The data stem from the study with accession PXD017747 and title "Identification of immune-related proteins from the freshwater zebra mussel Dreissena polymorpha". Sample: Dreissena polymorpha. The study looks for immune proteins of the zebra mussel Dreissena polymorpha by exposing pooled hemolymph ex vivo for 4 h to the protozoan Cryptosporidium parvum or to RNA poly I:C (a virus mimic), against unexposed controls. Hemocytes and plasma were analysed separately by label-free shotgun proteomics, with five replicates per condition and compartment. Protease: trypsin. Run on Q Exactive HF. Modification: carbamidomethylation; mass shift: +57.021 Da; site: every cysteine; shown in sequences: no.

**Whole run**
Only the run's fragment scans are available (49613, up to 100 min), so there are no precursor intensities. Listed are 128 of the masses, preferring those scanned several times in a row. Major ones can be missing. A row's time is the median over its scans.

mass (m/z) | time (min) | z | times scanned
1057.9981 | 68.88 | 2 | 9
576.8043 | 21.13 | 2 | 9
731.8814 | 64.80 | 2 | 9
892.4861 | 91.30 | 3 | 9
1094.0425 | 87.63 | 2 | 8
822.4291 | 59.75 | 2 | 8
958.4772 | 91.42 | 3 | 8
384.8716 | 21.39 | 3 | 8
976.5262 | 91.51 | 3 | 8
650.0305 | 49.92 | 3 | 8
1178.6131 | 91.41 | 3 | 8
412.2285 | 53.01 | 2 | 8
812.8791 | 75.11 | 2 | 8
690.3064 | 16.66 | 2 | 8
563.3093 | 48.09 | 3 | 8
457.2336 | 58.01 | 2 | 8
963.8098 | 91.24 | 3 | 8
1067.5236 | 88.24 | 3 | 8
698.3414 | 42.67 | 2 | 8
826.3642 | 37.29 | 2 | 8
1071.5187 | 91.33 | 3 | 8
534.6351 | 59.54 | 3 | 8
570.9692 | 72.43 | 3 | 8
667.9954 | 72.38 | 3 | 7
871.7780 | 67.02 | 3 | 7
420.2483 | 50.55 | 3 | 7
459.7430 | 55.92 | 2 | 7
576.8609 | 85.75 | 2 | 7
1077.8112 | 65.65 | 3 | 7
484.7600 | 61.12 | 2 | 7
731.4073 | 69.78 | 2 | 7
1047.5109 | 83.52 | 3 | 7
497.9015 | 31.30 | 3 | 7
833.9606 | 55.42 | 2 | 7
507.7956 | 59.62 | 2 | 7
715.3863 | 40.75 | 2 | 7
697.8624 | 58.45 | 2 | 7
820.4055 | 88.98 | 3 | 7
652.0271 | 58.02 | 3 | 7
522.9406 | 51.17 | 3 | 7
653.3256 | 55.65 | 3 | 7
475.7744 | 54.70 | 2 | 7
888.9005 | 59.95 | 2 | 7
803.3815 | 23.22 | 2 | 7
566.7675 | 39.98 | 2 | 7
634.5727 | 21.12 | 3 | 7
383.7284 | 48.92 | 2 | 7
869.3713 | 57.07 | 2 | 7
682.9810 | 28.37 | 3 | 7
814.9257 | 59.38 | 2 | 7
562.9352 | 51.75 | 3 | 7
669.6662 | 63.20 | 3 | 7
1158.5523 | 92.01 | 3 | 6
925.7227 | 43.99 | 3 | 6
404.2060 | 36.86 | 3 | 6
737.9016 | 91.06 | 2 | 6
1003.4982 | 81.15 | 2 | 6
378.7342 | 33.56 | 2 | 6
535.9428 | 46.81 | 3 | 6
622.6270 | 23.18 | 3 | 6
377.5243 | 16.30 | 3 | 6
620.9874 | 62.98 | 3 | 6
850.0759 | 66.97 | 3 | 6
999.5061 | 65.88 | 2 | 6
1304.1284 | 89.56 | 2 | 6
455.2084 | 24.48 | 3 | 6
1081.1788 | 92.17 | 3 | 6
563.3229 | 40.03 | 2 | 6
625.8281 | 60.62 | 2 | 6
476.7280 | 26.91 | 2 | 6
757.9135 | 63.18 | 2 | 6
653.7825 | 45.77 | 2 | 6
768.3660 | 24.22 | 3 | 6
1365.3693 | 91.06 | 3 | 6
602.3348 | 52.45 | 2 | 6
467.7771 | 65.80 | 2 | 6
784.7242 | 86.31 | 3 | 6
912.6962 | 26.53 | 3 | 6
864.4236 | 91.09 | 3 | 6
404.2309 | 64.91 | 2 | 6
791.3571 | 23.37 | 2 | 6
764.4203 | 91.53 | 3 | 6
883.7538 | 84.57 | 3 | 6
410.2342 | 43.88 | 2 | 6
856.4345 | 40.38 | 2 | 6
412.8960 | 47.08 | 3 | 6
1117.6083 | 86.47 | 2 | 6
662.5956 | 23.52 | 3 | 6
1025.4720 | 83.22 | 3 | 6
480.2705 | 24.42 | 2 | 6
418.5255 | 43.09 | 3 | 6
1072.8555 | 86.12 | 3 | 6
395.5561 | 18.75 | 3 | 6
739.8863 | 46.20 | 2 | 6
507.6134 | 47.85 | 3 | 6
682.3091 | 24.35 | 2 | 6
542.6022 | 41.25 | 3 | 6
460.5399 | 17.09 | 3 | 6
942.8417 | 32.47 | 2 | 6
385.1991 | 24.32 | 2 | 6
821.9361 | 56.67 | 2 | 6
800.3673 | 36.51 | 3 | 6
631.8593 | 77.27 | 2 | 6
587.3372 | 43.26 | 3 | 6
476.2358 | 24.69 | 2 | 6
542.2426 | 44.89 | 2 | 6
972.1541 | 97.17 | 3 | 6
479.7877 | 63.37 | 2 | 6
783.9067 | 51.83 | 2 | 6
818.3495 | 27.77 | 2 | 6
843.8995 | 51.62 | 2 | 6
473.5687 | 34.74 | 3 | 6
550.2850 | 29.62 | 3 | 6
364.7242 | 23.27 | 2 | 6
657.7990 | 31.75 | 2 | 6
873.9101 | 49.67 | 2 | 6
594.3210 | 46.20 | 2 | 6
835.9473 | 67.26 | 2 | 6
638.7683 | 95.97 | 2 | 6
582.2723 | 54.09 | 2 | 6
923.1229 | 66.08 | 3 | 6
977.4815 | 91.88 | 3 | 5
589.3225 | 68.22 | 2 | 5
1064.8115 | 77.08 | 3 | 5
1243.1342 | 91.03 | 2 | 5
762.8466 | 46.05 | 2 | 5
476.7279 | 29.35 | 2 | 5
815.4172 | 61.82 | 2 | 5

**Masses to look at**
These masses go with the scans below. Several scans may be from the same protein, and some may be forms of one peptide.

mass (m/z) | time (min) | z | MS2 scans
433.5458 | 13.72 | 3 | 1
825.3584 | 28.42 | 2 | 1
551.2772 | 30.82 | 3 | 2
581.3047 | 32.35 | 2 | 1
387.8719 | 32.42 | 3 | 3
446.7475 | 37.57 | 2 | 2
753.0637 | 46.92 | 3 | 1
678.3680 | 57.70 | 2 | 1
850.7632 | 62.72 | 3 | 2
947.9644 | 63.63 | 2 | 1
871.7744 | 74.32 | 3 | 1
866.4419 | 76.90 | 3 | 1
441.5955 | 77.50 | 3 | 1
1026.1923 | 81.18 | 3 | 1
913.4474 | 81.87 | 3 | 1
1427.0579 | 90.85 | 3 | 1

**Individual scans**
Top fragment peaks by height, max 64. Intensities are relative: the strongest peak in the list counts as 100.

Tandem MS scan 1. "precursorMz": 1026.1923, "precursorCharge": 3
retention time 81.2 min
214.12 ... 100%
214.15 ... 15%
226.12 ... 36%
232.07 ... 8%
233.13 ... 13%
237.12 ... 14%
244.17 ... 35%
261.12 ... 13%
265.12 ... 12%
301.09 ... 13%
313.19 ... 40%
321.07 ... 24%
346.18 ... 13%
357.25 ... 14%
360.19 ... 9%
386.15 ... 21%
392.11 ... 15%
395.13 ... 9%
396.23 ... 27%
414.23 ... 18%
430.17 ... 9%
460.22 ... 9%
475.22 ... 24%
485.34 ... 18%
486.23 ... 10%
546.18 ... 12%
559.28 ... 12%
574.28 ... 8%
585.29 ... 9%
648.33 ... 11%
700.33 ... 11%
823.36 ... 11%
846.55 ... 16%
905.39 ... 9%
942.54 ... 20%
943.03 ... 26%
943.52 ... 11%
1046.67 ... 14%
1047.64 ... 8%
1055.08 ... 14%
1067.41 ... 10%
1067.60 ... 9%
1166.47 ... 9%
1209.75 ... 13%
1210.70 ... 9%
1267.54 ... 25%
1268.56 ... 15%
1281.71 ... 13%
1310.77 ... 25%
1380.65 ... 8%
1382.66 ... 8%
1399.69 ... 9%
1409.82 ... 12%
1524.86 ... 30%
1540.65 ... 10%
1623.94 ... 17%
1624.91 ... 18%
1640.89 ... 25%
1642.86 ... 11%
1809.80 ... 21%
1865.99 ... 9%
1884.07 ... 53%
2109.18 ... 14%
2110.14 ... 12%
Candidates:
- NVVTYACCPQPYVDVTYTVTFIKLPK (very strong, 99%)
Source protein: Neurotransmitter-gated ion-channel ligand-binding domain-containing protein (DPMN_084152, A0A9D3YCL8)
Peak assignments: b2 214.12 | PQ internal 226.12 | AC internal 232.07 | PY-CO internal 233.13 | TY-CO internal 237.12 | y2 244.17 | PY internal 261.12 | TY internal 265.12 | b3 313.19 | CC internal 321.07 | y3 357.25 | CPQ internal 386.15 | ACC internal 392.11 | b4-H2O 396.23 | b4 414.23 | PYVD internal 475.22 | y4 485.34 | CCPQ internal 546.18 | b5-H2O 559.28 | b6 648.33 | PQPYVD internal 700.33 | y7 846.55 | y16++ 942.54 | y16++ isotope 943.03 | y9 1046.67 | y18++ 1055.08 | y10 1209.75 | y11 1310.77 | y12 1409.82 | y13 1524.86 | y14 1623.94 | y16 1884.07 | y18 2109.18

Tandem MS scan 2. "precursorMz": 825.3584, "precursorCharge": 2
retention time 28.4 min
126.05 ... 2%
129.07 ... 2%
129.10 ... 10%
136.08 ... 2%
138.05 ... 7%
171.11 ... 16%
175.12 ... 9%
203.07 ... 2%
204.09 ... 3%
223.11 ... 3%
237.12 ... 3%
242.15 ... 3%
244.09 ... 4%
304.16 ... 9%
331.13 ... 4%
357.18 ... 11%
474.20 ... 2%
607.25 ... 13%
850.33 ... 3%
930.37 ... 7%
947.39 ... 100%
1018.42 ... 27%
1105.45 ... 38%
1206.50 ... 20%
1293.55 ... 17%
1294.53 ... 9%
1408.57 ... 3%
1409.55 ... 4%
Candidates:
- IGADSTSAPNECE[Methyl]ER (moderate, 80%)
- IGADSTSAPNECEE[Methyl]R (very weak, 5%)
Source protein: Sushi domain-containing protein (DPMN_152131, A0A9D4J3L5)
Peak assignments, assuming the first: GA internal 129.07 | b2 171.11 | y1 175.12 | DS internal 203.07 | b3 242.15 | NE internal 244.09 | y2 304.16 | GADS internal 331.13 | b4 357.18 | y7++ 474.20 | y4 607.25 | y6 850.33 | y7-NH3 930.37 | y7 947.39 | y8 1018.42 | y9 1105.45 | y10 1206.50 | y11 1293.55 | y12 1408.57

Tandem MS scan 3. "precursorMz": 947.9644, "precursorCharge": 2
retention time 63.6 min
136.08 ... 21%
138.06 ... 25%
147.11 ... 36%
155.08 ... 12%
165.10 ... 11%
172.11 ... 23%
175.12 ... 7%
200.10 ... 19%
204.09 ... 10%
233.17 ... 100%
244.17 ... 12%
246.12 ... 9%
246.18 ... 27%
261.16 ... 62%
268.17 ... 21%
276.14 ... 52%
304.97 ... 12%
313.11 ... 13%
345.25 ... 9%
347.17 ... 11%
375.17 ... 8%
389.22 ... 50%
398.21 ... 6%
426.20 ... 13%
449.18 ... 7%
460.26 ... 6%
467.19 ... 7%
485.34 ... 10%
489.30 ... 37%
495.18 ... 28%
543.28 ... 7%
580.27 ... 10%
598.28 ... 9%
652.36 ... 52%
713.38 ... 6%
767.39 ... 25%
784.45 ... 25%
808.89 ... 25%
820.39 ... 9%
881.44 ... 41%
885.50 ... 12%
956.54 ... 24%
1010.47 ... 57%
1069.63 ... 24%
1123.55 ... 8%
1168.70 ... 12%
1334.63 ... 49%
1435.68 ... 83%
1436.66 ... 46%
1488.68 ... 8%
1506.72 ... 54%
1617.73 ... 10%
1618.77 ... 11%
Candidates:
- IFQATD[Dehydrated]GGIENDYGSVVK (strong, 85%)
Source protein: Sushi domain-containing protein (DPMN_152131, A0A9D4J3L5)
Peak assignments: imm Y 136.08 | y1 147.11 | QA-CO internal 172.11 | QA internal 200.10 | a2 233.17 | y2 246.18 | b2 261.16 | FQ internal 276.14 | TD[Dehydrated]GG internal 313.11 | y3 345.25 | FQA internal 347.17 | b3 389.22 | b4 460.26 | y5 489.30 | b5-H2O 543.28 | y6 652.36 | y7 767.39 | y16-H2O++ 808.89 | y8 881.44 | y9 1010.47 | y10 1123.55 | y13 1334.63 | y14 1435.68 | y15-H2O 1488.68 | y15 1506.72 | y16-NH3 1617.73

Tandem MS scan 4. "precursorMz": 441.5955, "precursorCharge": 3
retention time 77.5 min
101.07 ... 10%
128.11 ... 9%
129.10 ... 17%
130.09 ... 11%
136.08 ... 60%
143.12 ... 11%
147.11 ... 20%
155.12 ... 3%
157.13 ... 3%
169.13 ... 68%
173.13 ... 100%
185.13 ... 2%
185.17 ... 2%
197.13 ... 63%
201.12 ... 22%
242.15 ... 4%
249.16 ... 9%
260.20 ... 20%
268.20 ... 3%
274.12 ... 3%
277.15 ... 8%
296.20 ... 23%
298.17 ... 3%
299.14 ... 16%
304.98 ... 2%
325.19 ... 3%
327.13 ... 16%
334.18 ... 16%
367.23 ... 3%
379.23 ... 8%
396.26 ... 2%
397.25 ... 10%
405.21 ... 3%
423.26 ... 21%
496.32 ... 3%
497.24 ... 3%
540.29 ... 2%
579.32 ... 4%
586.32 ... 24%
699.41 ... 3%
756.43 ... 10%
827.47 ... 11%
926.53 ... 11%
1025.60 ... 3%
Candidates:
- TVPVVAGLYYLK (very strong, 99%)
Source protein: Uncharacterized protein (DPMN_069854, A0A9D3Z1Y8)
Peak assignments: y1-H2O 129.10 | y1-NH3 130.09 | imm Y 136.08 | y1 147.11 | VP-CO internal 169.13 | a2 173.13 | VP internal 197.13 | b2 201.12 | AGL internal 242.15 | LY-CO internal 249.16 | y2 260.20 | LY internal 277.15 | VPV internal 296.20 | b3 298.17 | YY-CO internal 299.14 | YY internal 327.13 | GLY internal 334.18 | PVVA internal 367.23 | b4-H2O 379.23 | b4 397.25 | AGLY internal 405.21 | y3 423.26 | b5 496.32 | GLYY internal 497.24 | y4 586.32 | y5 699.41 | y6 756.43 | y7 827.47 | y8 926.53 | y9 1025.60

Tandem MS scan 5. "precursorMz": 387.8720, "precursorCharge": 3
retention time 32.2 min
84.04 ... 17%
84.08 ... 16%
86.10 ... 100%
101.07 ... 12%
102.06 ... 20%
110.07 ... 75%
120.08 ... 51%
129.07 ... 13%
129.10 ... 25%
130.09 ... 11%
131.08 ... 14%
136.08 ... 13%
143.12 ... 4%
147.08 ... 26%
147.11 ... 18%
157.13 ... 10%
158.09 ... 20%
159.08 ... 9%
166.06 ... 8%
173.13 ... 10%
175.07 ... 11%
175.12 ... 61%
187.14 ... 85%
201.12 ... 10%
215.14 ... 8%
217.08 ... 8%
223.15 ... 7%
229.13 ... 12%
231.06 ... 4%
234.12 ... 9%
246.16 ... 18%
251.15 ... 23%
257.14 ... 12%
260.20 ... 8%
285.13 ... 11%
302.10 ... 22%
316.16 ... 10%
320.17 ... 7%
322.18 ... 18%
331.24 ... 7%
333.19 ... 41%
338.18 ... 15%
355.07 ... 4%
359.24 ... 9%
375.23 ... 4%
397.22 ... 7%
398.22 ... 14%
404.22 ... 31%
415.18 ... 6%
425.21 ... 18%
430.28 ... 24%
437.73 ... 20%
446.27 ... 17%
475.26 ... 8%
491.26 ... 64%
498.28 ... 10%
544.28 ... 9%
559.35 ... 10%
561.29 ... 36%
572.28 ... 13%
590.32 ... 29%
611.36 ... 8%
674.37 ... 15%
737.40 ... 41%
Candidates:
- SSLHFVSASAR (very strong, 99%)
Source protein: Neurotransmitter-gated ion-channel ligand-binding domain-containing protein (DPMN_084152, A0A9D3YCL8)
Peak assignments: imm L/I 86.10 | imm H 110.07 | imm F 120.08 | SA-CO internal 131.08 | a2 147.08 | y1-NH3 158.09 | SA internal 159.08 | SL-CO internal 173.13 | b2 175.07 | y1 175.12 | SL internal 201.12 | LH-CO internal 223.15 | y2-NH3 229.13 | y2 246.16 | LH internal 251.15 | HF-CO internal 257.14 | HF internal 285.13 | y3-NH3 316.16 | SLH-H2O internal 320.17 | y3 333.19 | SLH internal 338.18 | a4 397.22 | LHF internal 398.22 | y4 404.22 | b4 425.21 | y8++ 437.73 | y5 491.26 | b5 572.28 | y6 590.32 | y7 737.40

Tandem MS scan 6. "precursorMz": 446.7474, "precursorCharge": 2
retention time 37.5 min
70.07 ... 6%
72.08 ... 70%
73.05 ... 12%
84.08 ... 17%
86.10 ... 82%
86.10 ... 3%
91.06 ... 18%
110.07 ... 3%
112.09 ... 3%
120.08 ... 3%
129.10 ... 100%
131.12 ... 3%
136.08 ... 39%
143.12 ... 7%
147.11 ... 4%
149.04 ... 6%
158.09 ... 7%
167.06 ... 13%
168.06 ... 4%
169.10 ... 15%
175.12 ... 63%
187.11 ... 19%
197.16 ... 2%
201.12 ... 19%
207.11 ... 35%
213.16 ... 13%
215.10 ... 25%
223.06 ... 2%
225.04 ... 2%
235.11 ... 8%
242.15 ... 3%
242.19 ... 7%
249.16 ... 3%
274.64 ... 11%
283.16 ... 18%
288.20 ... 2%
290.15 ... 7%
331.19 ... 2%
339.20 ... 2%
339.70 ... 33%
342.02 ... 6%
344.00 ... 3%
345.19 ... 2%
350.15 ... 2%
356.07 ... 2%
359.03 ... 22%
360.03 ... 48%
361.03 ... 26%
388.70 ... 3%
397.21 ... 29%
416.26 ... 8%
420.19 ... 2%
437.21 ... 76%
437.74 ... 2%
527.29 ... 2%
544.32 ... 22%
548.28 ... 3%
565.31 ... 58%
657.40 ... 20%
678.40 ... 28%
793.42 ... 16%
Candidates:
- VDLKFDR (very strong, 99%)
Source protein: Sushi domain-containing protein (DPMN_152131, A0A9D4J3L5)
Peak assignments: imm V 72.08 | imm K-NH3 84.08 | imm L/I 86.10 | imm R-NH3 112.09 | imm F 120.08 | y1-NH3 158.09 | y1 175.12 | a2 187.11 | b2 215.10 | LK internal 242.19 | y4-NH3++ 274.64 | y4++ 283.16 | y2 290.15 | y5-NH3++ 331.19 | y5++ 339.70 | y6-NH3++ 388.70 | y6++ 397.21 | y3-NH3 420.19 | y3 437.21 | precursor-H2O++ 437.74 | y4-NH3 548.28 | y4 565.31 | y5 678.40 | y6 793.42

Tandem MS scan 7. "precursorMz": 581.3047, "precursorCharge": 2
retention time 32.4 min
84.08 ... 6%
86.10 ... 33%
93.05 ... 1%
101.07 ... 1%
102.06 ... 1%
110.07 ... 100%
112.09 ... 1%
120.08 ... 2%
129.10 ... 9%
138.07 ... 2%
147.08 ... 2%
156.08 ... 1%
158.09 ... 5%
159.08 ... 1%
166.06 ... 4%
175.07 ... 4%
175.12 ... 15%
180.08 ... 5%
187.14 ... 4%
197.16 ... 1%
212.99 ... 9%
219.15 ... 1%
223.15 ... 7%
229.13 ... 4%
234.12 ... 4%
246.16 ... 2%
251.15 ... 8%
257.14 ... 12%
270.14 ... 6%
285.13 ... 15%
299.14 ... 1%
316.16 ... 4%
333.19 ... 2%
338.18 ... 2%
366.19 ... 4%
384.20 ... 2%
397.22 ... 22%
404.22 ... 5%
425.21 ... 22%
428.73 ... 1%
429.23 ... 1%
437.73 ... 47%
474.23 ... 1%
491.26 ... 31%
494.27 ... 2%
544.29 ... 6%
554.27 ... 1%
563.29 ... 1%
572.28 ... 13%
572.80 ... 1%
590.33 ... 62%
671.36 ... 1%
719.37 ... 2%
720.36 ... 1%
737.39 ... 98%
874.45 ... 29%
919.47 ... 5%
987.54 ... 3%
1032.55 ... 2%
Same neutral mass as scan 5, in a different charge state and at about the same time. Shared peaks include that scan's y1, y2, y3, y4, y5, y6, y7 and y8++.
Candidates:
- SSLHFVSASAR (very strong, 99%)
Source protein: Neurotransmitter-gated ion-channel ligand-binding domain-containing protein (DPMN_084152, A0A9D3YCL8)
Peak assignments: imm L/I 86.10 | imm H 110.07 | imm R-NH3 112.09 | imm F 120.08 | a2 147.08 | y1-NH3 158.09 | SA internal 159.08 | b2 175.07 | y1 175.12 | LH-CO internal 223.15 | y2-NH3 229.13 | y2 246.16 | LH internal 251.15 | HF-CO internal 257.14 | b3-H2O 270.14 | HF internal 285.13 | y3-NH3 316.16 | y3 333.19 | SLH internal 338.18 | HFV internal 384.20 | a4 397.22 | y4 404.22 | b4 425.21 | y8-H2O++ 428.73 | y8++ 437.73 | y5-NH3 474.23 | y5 491.26 | y9++ 494.27 | a5 544.29 | b5-H2O 554.27 | b5 572.28 | y6 590.33 | y7 737.39 | y8 874.45 | y9 987.54

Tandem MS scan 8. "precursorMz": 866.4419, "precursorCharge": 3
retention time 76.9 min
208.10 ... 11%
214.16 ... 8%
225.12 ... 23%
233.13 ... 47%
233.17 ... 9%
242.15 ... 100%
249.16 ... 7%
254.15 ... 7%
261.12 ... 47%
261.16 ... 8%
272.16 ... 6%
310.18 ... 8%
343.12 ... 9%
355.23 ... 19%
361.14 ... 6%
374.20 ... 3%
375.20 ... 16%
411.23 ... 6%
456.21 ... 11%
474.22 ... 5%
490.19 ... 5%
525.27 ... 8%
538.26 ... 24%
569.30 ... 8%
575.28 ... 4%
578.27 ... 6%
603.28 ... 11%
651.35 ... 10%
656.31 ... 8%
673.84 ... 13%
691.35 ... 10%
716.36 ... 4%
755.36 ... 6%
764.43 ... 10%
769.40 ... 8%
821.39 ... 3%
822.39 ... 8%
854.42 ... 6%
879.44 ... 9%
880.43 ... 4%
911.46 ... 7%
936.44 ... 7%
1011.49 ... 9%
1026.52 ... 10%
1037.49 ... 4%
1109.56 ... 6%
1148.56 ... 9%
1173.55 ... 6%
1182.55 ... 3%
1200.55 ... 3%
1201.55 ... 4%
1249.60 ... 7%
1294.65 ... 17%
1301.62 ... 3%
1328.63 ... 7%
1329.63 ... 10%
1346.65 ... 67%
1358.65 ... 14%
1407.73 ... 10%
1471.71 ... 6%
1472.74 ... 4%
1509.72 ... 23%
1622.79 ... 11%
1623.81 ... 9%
Candidates:
- LQLFSDGTILYPTHNQIMNTYK (very strong, 99%)
Source protein: Neurotransmitter-gated ion-channel ligand-binding domain-containing protein (DPMN_084152, A0A9D3YCL8)
Peak assignments: a2 214.16 | b2-NH3 225.12 | YP-CO internal 233.13 | LF-CO internal 233.17 | b2 242.15 | GTI-H2O internal 254.15 | YP internal 261.12 | LF internal 261.16 | GTI internal 272.16 | y2 310.18 | b3 355.23 | SDGT internal 361.14 | LYP internal 374.20 | y3 411.23 | y4 525.27 | y5 656.31 | y11++ 673.84 | PTHNQI internal 691.35 | y12++ 755.36 | y6 769.40 | y7-H2O 879.44 | y8 1011.49 | y9 1148.56 | y10 1249.60 | y11-H2O 1328.63 | y11-NH3 1329.63 | y11 1346.65 | y12 1509.72

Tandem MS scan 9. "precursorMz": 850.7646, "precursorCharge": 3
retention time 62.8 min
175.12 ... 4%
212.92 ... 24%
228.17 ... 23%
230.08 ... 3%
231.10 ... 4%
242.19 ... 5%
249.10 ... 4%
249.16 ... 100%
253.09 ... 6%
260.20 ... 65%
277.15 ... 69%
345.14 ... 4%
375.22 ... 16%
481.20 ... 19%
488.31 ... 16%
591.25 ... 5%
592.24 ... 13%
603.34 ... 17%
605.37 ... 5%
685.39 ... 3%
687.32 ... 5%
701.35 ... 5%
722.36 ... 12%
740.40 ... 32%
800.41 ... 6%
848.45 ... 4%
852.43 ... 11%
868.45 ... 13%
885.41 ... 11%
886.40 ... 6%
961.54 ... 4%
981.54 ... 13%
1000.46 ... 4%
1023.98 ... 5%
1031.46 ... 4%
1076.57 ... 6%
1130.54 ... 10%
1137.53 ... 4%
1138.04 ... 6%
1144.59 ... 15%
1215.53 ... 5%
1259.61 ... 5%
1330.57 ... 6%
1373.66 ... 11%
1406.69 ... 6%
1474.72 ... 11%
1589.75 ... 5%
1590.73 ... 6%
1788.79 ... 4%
Candidates:
- YIVKTENLDTNDYLQHDIDLK (very strong, 99%)
Source protein: Sushi domain-containing protein (DPMN_152131, A0A9D4J3L5)
Peak assignments: VK internal 228.17 | ND internal 230.08 | TE internal 231.10 | y2-H2O 242.19 | a2 249.16 | HD internal 253.09 | y2 260.20 | b2 277.15 | TEN internal 345.14 | y3 375.22 | HDID internal 481.20 | y4 488.31 | y5 603.34 | b5 605.37 | y6 740.40 | b7 848.45 | y7 868.45 | b8 961.54 | y8 981.54 | y17++ 1023.98 | b9 1076.57 | b19-NH3++ 1137.53 | y9 1144.59 | y10 1259.61 | y11 1373.66 | b12 1406.69 | y12 1474.72 | y13 1589.75

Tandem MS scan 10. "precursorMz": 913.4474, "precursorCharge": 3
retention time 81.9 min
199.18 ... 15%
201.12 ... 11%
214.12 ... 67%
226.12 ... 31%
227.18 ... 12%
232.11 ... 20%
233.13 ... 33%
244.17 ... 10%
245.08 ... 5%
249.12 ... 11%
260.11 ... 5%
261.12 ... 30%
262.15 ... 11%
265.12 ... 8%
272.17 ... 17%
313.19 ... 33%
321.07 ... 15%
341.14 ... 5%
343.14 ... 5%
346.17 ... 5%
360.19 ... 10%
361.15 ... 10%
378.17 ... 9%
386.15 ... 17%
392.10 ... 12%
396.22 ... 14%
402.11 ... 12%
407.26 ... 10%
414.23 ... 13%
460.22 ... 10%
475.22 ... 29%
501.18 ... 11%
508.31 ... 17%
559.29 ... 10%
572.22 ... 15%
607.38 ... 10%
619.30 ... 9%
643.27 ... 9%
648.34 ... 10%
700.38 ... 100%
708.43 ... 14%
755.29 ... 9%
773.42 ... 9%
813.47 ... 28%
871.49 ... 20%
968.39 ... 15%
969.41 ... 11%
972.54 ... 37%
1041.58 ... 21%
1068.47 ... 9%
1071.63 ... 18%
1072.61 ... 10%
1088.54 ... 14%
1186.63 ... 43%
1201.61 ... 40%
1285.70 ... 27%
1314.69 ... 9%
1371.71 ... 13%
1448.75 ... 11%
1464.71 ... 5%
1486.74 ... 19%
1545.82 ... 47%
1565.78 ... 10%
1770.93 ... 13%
Relative to scan 1, this peptide measures about 338.23 Da lighter. Shared peaks include that scan's b2, b3, b4 and b6. Shifted by that mass: that scan's y7 to 508.31 (y4 here), y9 to 708.43 (y6 here), y11 to 972.54 (y8 here), y13 to 1186.63 (y10 here), y14 to 1285.70 (y11 here).
Candidates:
- NVVTYACCPQPYVDVTYTVTFIK (very strong, 99%)
Source protein: Neurotransmitter-gated ion-channel ligand-binding domain-containing protein (DPMN_084152, A0A9D3YCL8)
Peak assignments: b2 214.12 | b3 313.19 | PYV internal 360.19 | YVD internal 378.17 | CPQ internal 386.15 | ACC internal 392.10 | b4-H2O 396.22 | y3 407.26 | b4 414.23 | PYVD internal 475.22 | y4 508.31 | b5-H2O 559.29 | y5 607.38 | b6 648.34 | y6 708.43 | y13++ 773.42 | y7 871.49 | b8 968.39 | y8 972.54 | y10 1186.63 | y11 1285.70 | y12 1448.75 | y13 1545.82 | y15 1770.93

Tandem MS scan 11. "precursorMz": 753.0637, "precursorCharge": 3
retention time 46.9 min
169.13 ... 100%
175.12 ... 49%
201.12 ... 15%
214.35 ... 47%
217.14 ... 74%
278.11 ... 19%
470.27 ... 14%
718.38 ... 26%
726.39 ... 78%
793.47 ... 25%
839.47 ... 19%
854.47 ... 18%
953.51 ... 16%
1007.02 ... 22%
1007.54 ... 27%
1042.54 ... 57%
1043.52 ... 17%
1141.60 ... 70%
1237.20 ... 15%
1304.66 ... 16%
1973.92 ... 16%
Candidates:
- IMSQVRPTEVYNLGAQSHVK (strong, 90%)
Source protein: GDP-mannose 4,6 dehydratase (DPMN_070451, A0A9D3Z1B8)
Peak assignments: a2 217.14 | YN internal 278.11 | y4 470.27 | y7 726.39 | y8 839.47 | y9 953.51 | y18++ 1007.02 | b9 1042.54 | b10 1141.60 | b11 1304.66

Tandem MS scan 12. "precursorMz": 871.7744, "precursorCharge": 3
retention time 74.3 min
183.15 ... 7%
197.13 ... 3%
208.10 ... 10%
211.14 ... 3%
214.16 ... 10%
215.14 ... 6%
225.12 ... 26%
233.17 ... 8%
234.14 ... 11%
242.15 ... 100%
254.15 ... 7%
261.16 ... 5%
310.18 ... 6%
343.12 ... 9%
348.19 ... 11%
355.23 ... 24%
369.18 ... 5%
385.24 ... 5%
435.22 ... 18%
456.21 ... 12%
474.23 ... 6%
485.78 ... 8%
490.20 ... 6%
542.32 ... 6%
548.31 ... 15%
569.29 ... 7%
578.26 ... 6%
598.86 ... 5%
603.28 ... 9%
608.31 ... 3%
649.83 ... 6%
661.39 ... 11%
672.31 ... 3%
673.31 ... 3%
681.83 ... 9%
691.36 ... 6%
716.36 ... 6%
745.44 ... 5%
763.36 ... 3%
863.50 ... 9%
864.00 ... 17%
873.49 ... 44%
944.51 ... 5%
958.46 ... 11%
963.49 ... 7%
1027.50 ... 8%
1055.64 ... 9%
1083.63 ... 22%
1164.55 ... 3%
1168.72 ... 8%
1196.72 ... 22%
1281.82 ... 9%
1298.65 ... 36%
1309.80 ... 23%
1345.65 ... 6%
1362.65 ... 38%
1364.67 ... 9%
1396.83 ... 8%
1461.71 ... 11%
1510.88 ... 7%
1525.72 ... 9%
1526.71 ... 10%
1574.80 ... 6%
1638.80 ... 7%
Relative to scan 8, the neutral mass is about 16.00 Da heavier. The peaks in common include scan 8's b2, b3 and y2. Shifted by that mass, divided by the ion's charge: that scan's y5 to 672.31, y8 to 1027.50, y9 to 1164.55, y11 to 1362.65, y11++ to 681.83.
Candidates:
- LQLFSDGTILYPTHNQIM[Oxidation]NTYK (strong, 90%)
Source protein: Neurotransmitter-gated ion-channel ligand-binding domain-containing protein (DPMN_084152, A0A9D3YCL8)
Peak assignments: a2 214.16 | b2-NH3 225.12 | b2 242.15 | y2 310.18 | LFS internal 348.19 | b3 355.23 | GTIL internal 385.24 | y5-CH4SO 608.31 | y11-CH4SO++ 649.83 | y5 672.31 | y11-NH3++ 673.31 | y11++ 681.83 | PTHNQI internal 691.36 | y12++ 763.36 | y8-CH4SO 963.49 | y8 1027.50 | y9 1164.55 | y11-CH4SO 1298.65 | y11 1362.65 | y12-CH4SO 1461.71 | y12 1525.72 | y13-CH4SO 1574.80 | y13 1638.80

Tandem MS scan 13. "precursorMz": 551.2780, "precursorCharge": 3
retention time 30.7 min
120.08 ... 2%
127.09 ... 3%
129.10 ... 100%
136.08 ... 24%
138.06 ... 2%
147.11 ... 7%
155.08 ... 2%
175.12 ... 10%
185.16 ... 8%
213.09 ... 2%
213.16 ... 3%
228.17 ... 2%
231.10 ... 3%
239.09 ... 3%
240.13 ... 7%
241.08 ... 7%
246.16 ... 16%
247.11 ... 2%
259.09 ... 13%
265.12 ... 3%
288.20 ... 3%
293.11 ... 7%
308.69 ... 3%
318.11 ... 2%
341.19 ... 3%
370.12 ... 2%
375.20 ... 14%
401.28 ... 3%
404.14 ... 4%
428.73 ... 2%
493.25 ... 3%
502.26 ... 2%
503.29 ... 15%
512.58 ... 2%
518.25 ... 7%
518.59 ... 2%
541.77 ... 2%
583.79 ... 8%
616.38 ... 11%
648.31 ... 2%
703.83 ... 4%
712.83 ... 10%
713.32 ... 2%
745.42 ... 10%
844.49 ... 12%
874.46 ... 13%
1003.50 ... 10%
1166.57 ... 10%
Candidates:
- VKEEYEEELKEAR (very strong, 99%)
Source protein: IF rod domain-containing protein (DPMN_148572, A0A9D4FB47)
Peak assignments: imm Y 136.08 | y1 175.12 | b2 228.17 | EE-CO internal 231.10 | EE-H2O internal 241.08 | y2 246.16 | EE internal 259.09 | EY-CO internal 265.12 | EY internal 293.11 | y5++ 308.69 | y3 375.20 | y7-H2O++ 428.73 | y8-H2O++ 493.25 | y8++ 502.26 | y4 503.29 | y12+++ 518.25 | y9++ 583.79 | y5 616.38 | y10++ 648.31 | b11++ 703.83 | y11++ 712.83 | y6 745.42 | y7 874.46 | y8 1003.50 | y9 1166.57

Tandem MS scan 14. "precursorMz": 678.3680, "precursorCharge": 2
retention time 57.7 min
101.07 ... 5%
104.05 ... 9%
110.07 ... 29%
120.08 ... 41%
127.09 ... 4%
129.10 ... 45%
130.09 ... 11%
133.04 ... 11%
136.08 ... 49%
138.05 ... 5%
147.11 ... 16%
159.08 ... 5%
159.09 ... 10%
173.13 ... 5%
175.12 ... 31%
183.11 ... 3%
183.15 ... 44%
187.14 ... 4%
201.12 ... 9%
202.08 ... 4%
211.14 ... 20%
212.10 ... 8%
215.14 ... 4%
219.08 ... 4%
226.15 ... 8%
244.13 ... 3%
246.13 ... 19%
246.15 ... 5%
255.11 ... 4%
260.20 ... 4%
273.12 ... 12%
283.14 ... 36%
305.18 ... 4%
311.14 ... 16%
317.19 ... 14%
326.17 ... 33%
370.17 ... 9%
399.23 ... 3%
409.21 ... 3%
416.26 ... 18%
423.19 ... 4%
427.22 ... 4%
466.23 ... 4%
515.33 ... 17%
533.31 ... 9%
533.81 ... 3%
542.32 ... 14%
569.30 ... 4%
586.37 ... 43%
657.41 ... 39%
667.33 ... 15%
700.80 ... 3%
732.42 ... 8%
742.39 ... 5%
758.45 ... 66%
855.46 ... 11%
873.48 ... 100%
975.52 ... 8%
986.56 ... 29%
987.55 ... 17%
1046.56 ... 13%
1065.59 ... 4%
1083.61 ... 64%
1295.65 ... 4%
Candidates:
- ASNPLDTAAVVAAR (very strong, 99%)
Source protein: Lysosomal Pro-X carboxypeptidase (DPMN_116222, A0A9D4KNF7)
Peak assignments: b2 159.08 | y1 175.12 | PL-CO internal 183.15 | SN internal 202.08 | PL internal 211.14 | NP internal 212.10 | TAA internal 244.13 | y2 246.15 | b3-H2O 255.11 | b3 273.12 | y3 317.19 | PLD internal 326.17 | b4 370.17 | y4-NH3 399.23 | y4 416.26 | PLDT internal 427.22 | b5-NH3 466.23 | y5 515.33 | y11-H2O++ 533.31 | y11++ 542.32 | PLDTAA internal 569.30 | y6 586.37 | y7 657.41 | y8 758.45 | y9-H2O 855.46 | y9 873.48 | y10 986.56 | y11 1083.61

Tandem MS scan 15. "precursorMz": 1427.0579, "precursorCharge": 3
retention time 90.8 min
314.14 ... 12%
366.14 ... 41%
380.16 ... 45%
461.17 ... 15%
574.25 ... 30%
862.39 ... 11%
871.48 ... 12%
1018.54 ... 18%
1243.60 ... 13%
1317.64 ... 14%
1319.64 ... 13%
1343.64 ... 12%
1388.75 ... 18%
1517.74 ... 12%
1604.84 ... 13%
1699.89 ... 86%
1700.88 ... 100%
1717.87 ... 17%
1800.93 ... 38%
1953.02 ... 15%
Candidates:
- LGWKPDAYSDLASLSLPTDM[Oxidation]LWTPDVEQLFSANELLPK with an M+2 precursor (weak, 50%)
- LGWKPDAYSDLASLSLPTDMLW[Oxidation]TPDVEQLFSANELLPK with an M+2 precursor (very weak, 5%)
Source protein: Neurotransmitter-gated ion-channel ligand-binding domain-containing protein (DPMN_084152, A0A9D3YCL8), if the peptide is right
Peak assignments, assuming the first: PTD internal 314.14 | y8 871.48 | y9 1018.54 | b12 1317.64 | y12 1388.75 | b14 1517.74 | y15 1699.89 | y15 isotope 1700.88 | b16 1717.87 | y16 1800.93

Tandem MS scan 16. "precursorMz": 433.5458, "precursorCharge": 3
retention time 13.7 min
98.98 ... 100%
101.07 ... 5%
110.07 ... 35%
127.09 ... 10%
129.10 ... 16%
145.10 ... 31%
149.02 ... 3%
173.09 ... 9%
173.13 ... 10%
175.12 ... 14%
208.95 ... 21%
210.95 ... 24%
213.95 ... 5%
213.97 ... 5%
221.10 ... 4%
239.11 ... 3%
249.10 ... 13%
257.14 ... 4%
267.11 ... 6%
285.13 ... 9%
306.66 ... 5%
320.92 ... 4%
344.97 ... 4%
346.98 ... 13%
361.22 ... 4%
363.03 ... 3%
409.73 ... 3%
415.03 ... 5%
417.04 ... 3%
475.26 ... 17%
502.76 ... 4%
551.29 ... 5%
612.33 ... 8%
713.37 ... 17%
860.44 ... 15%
Candidates:
- TAEHFTHNSVR (very strong, 99%)
Source protein: Serine/threonine-protein phosphatase (DPMN_027203, A0A9D4LSF6)
Peak assignments: imm H 110.07 | a2 145.10 | b2 173.09 | y1 175.12 | y5++ 306.66 | y3 361.22 | y4 475.26 | y5 612.33 | y6 713.37 | y7 860.44

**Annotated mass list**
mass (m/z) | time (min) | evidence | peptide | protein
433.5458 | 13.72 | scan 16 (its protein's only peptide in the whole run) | TAEHFTHNSVR | Serine/threonine-protein phosphatase (A0A9D4LSF6) (rests on one peptide)
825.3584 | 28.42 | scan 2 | IGADSTSAPNECE[Methyl]ER (site uncertain) | Sushi domain-containing protein (A0A9D4J3L5)
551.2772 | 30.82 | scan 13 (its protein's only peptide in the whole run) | VKEEYEEELKEAR | IF rod domain-containing protein (A0A9D4FB47) (rests on one peptide)
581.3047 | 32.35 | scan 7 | SSLHFVSASAR | Neurotransmitter-gated ion-channel ligand-binding domain-containing protein (A0A9D3YCL8)
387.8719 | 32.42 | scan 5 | SSLHFVSASAR | Neurotransmitter-gated ion-channel ligand-binding domain-containing protein (A0A9D3YCL8)
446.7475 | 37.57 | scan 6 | VDLKFDR | Sushi domain-containing protein (A0A9D4J3L5)
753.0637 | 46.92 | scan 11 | IMSQVRPTEVYNLGAQSHVK | GDP-mannose 4,6 dehydratase (A0A9D3Z1B8)
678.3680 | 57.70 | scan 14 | ASNPLDTAAVVAAR | Lysosomal Pro-X carboxypeptidase (A0A9D4KNF7)
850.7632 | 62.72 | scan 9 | YIVKTENLDTNDYLQHDIDLK | Sushi domain-containing protein (A0A9D4J3L5)
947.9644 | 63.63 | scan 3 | IFQATD[Dehydrated]GGIENDYGSVVK | Sushi domain-containing protein (A0A9D4J3L5)
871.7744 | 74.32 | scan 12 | LQLFSDGTILYPTHNQIM[Oxidation]NTYK | Neurotransmitter-gated ion-channel ligand-binding domain-containing protein (A0A9D3YCL8)
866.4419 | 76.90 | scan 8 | LQLFSDGTILYPTHNQIMNTYK | Neurotransmitter-gated ion-channel ligand-binding domain-containing protein (A0A9D3YCL8)
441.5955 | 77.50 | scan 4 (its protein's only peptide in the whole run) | TVPVVAGLYYLK | Uncharacterized protein (A0A9D3Z1Y8) (rests on one peptide)
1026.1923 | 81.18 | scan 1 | NVVTYACCPQPYVDVTYTVTFIKLPK | Neurotransmitter-gated ion-channel ligand-binding domain-containing protein (A0A9D3YCL8)
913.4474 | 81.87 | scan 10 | NVVTYACCPQPYVDVTYTVTFIK | Neurotransmitter-gated ion-channel ligand-binding domain-containing protein (A0A9D3YCL8)
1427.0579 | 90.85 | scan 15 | LGWKPDAYSDLASLSLPTDM[Oxidation]LWTPDVEQLFSANELLPK with an M+2 precursor (uncertain) | Neurotransmitter-gated ion-channel ligand-binding domain-containing protein (A0A9D3YCL8), if the peptide is right

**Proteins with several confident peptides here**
- Scans 1, 5, 7, 8, 10 and 12: 4 peptides of Neurotransmitter-gated ion-channel ligand-binding domain-containing protein (DPMN_084152, A0A9D3YCL8). These scans cover residues 127-148, 191-201 and 203-228 of its 230 residues. Scan 15 may belong here too.
- Scans 2, 3, 6 and 9: 4 peptides of Sushi domain-containing protein (DPMN_152131, A0A9D4J3L5). These scans cover residues 41-47, 68-85, 153-167 and 189-209 of its 333 residues.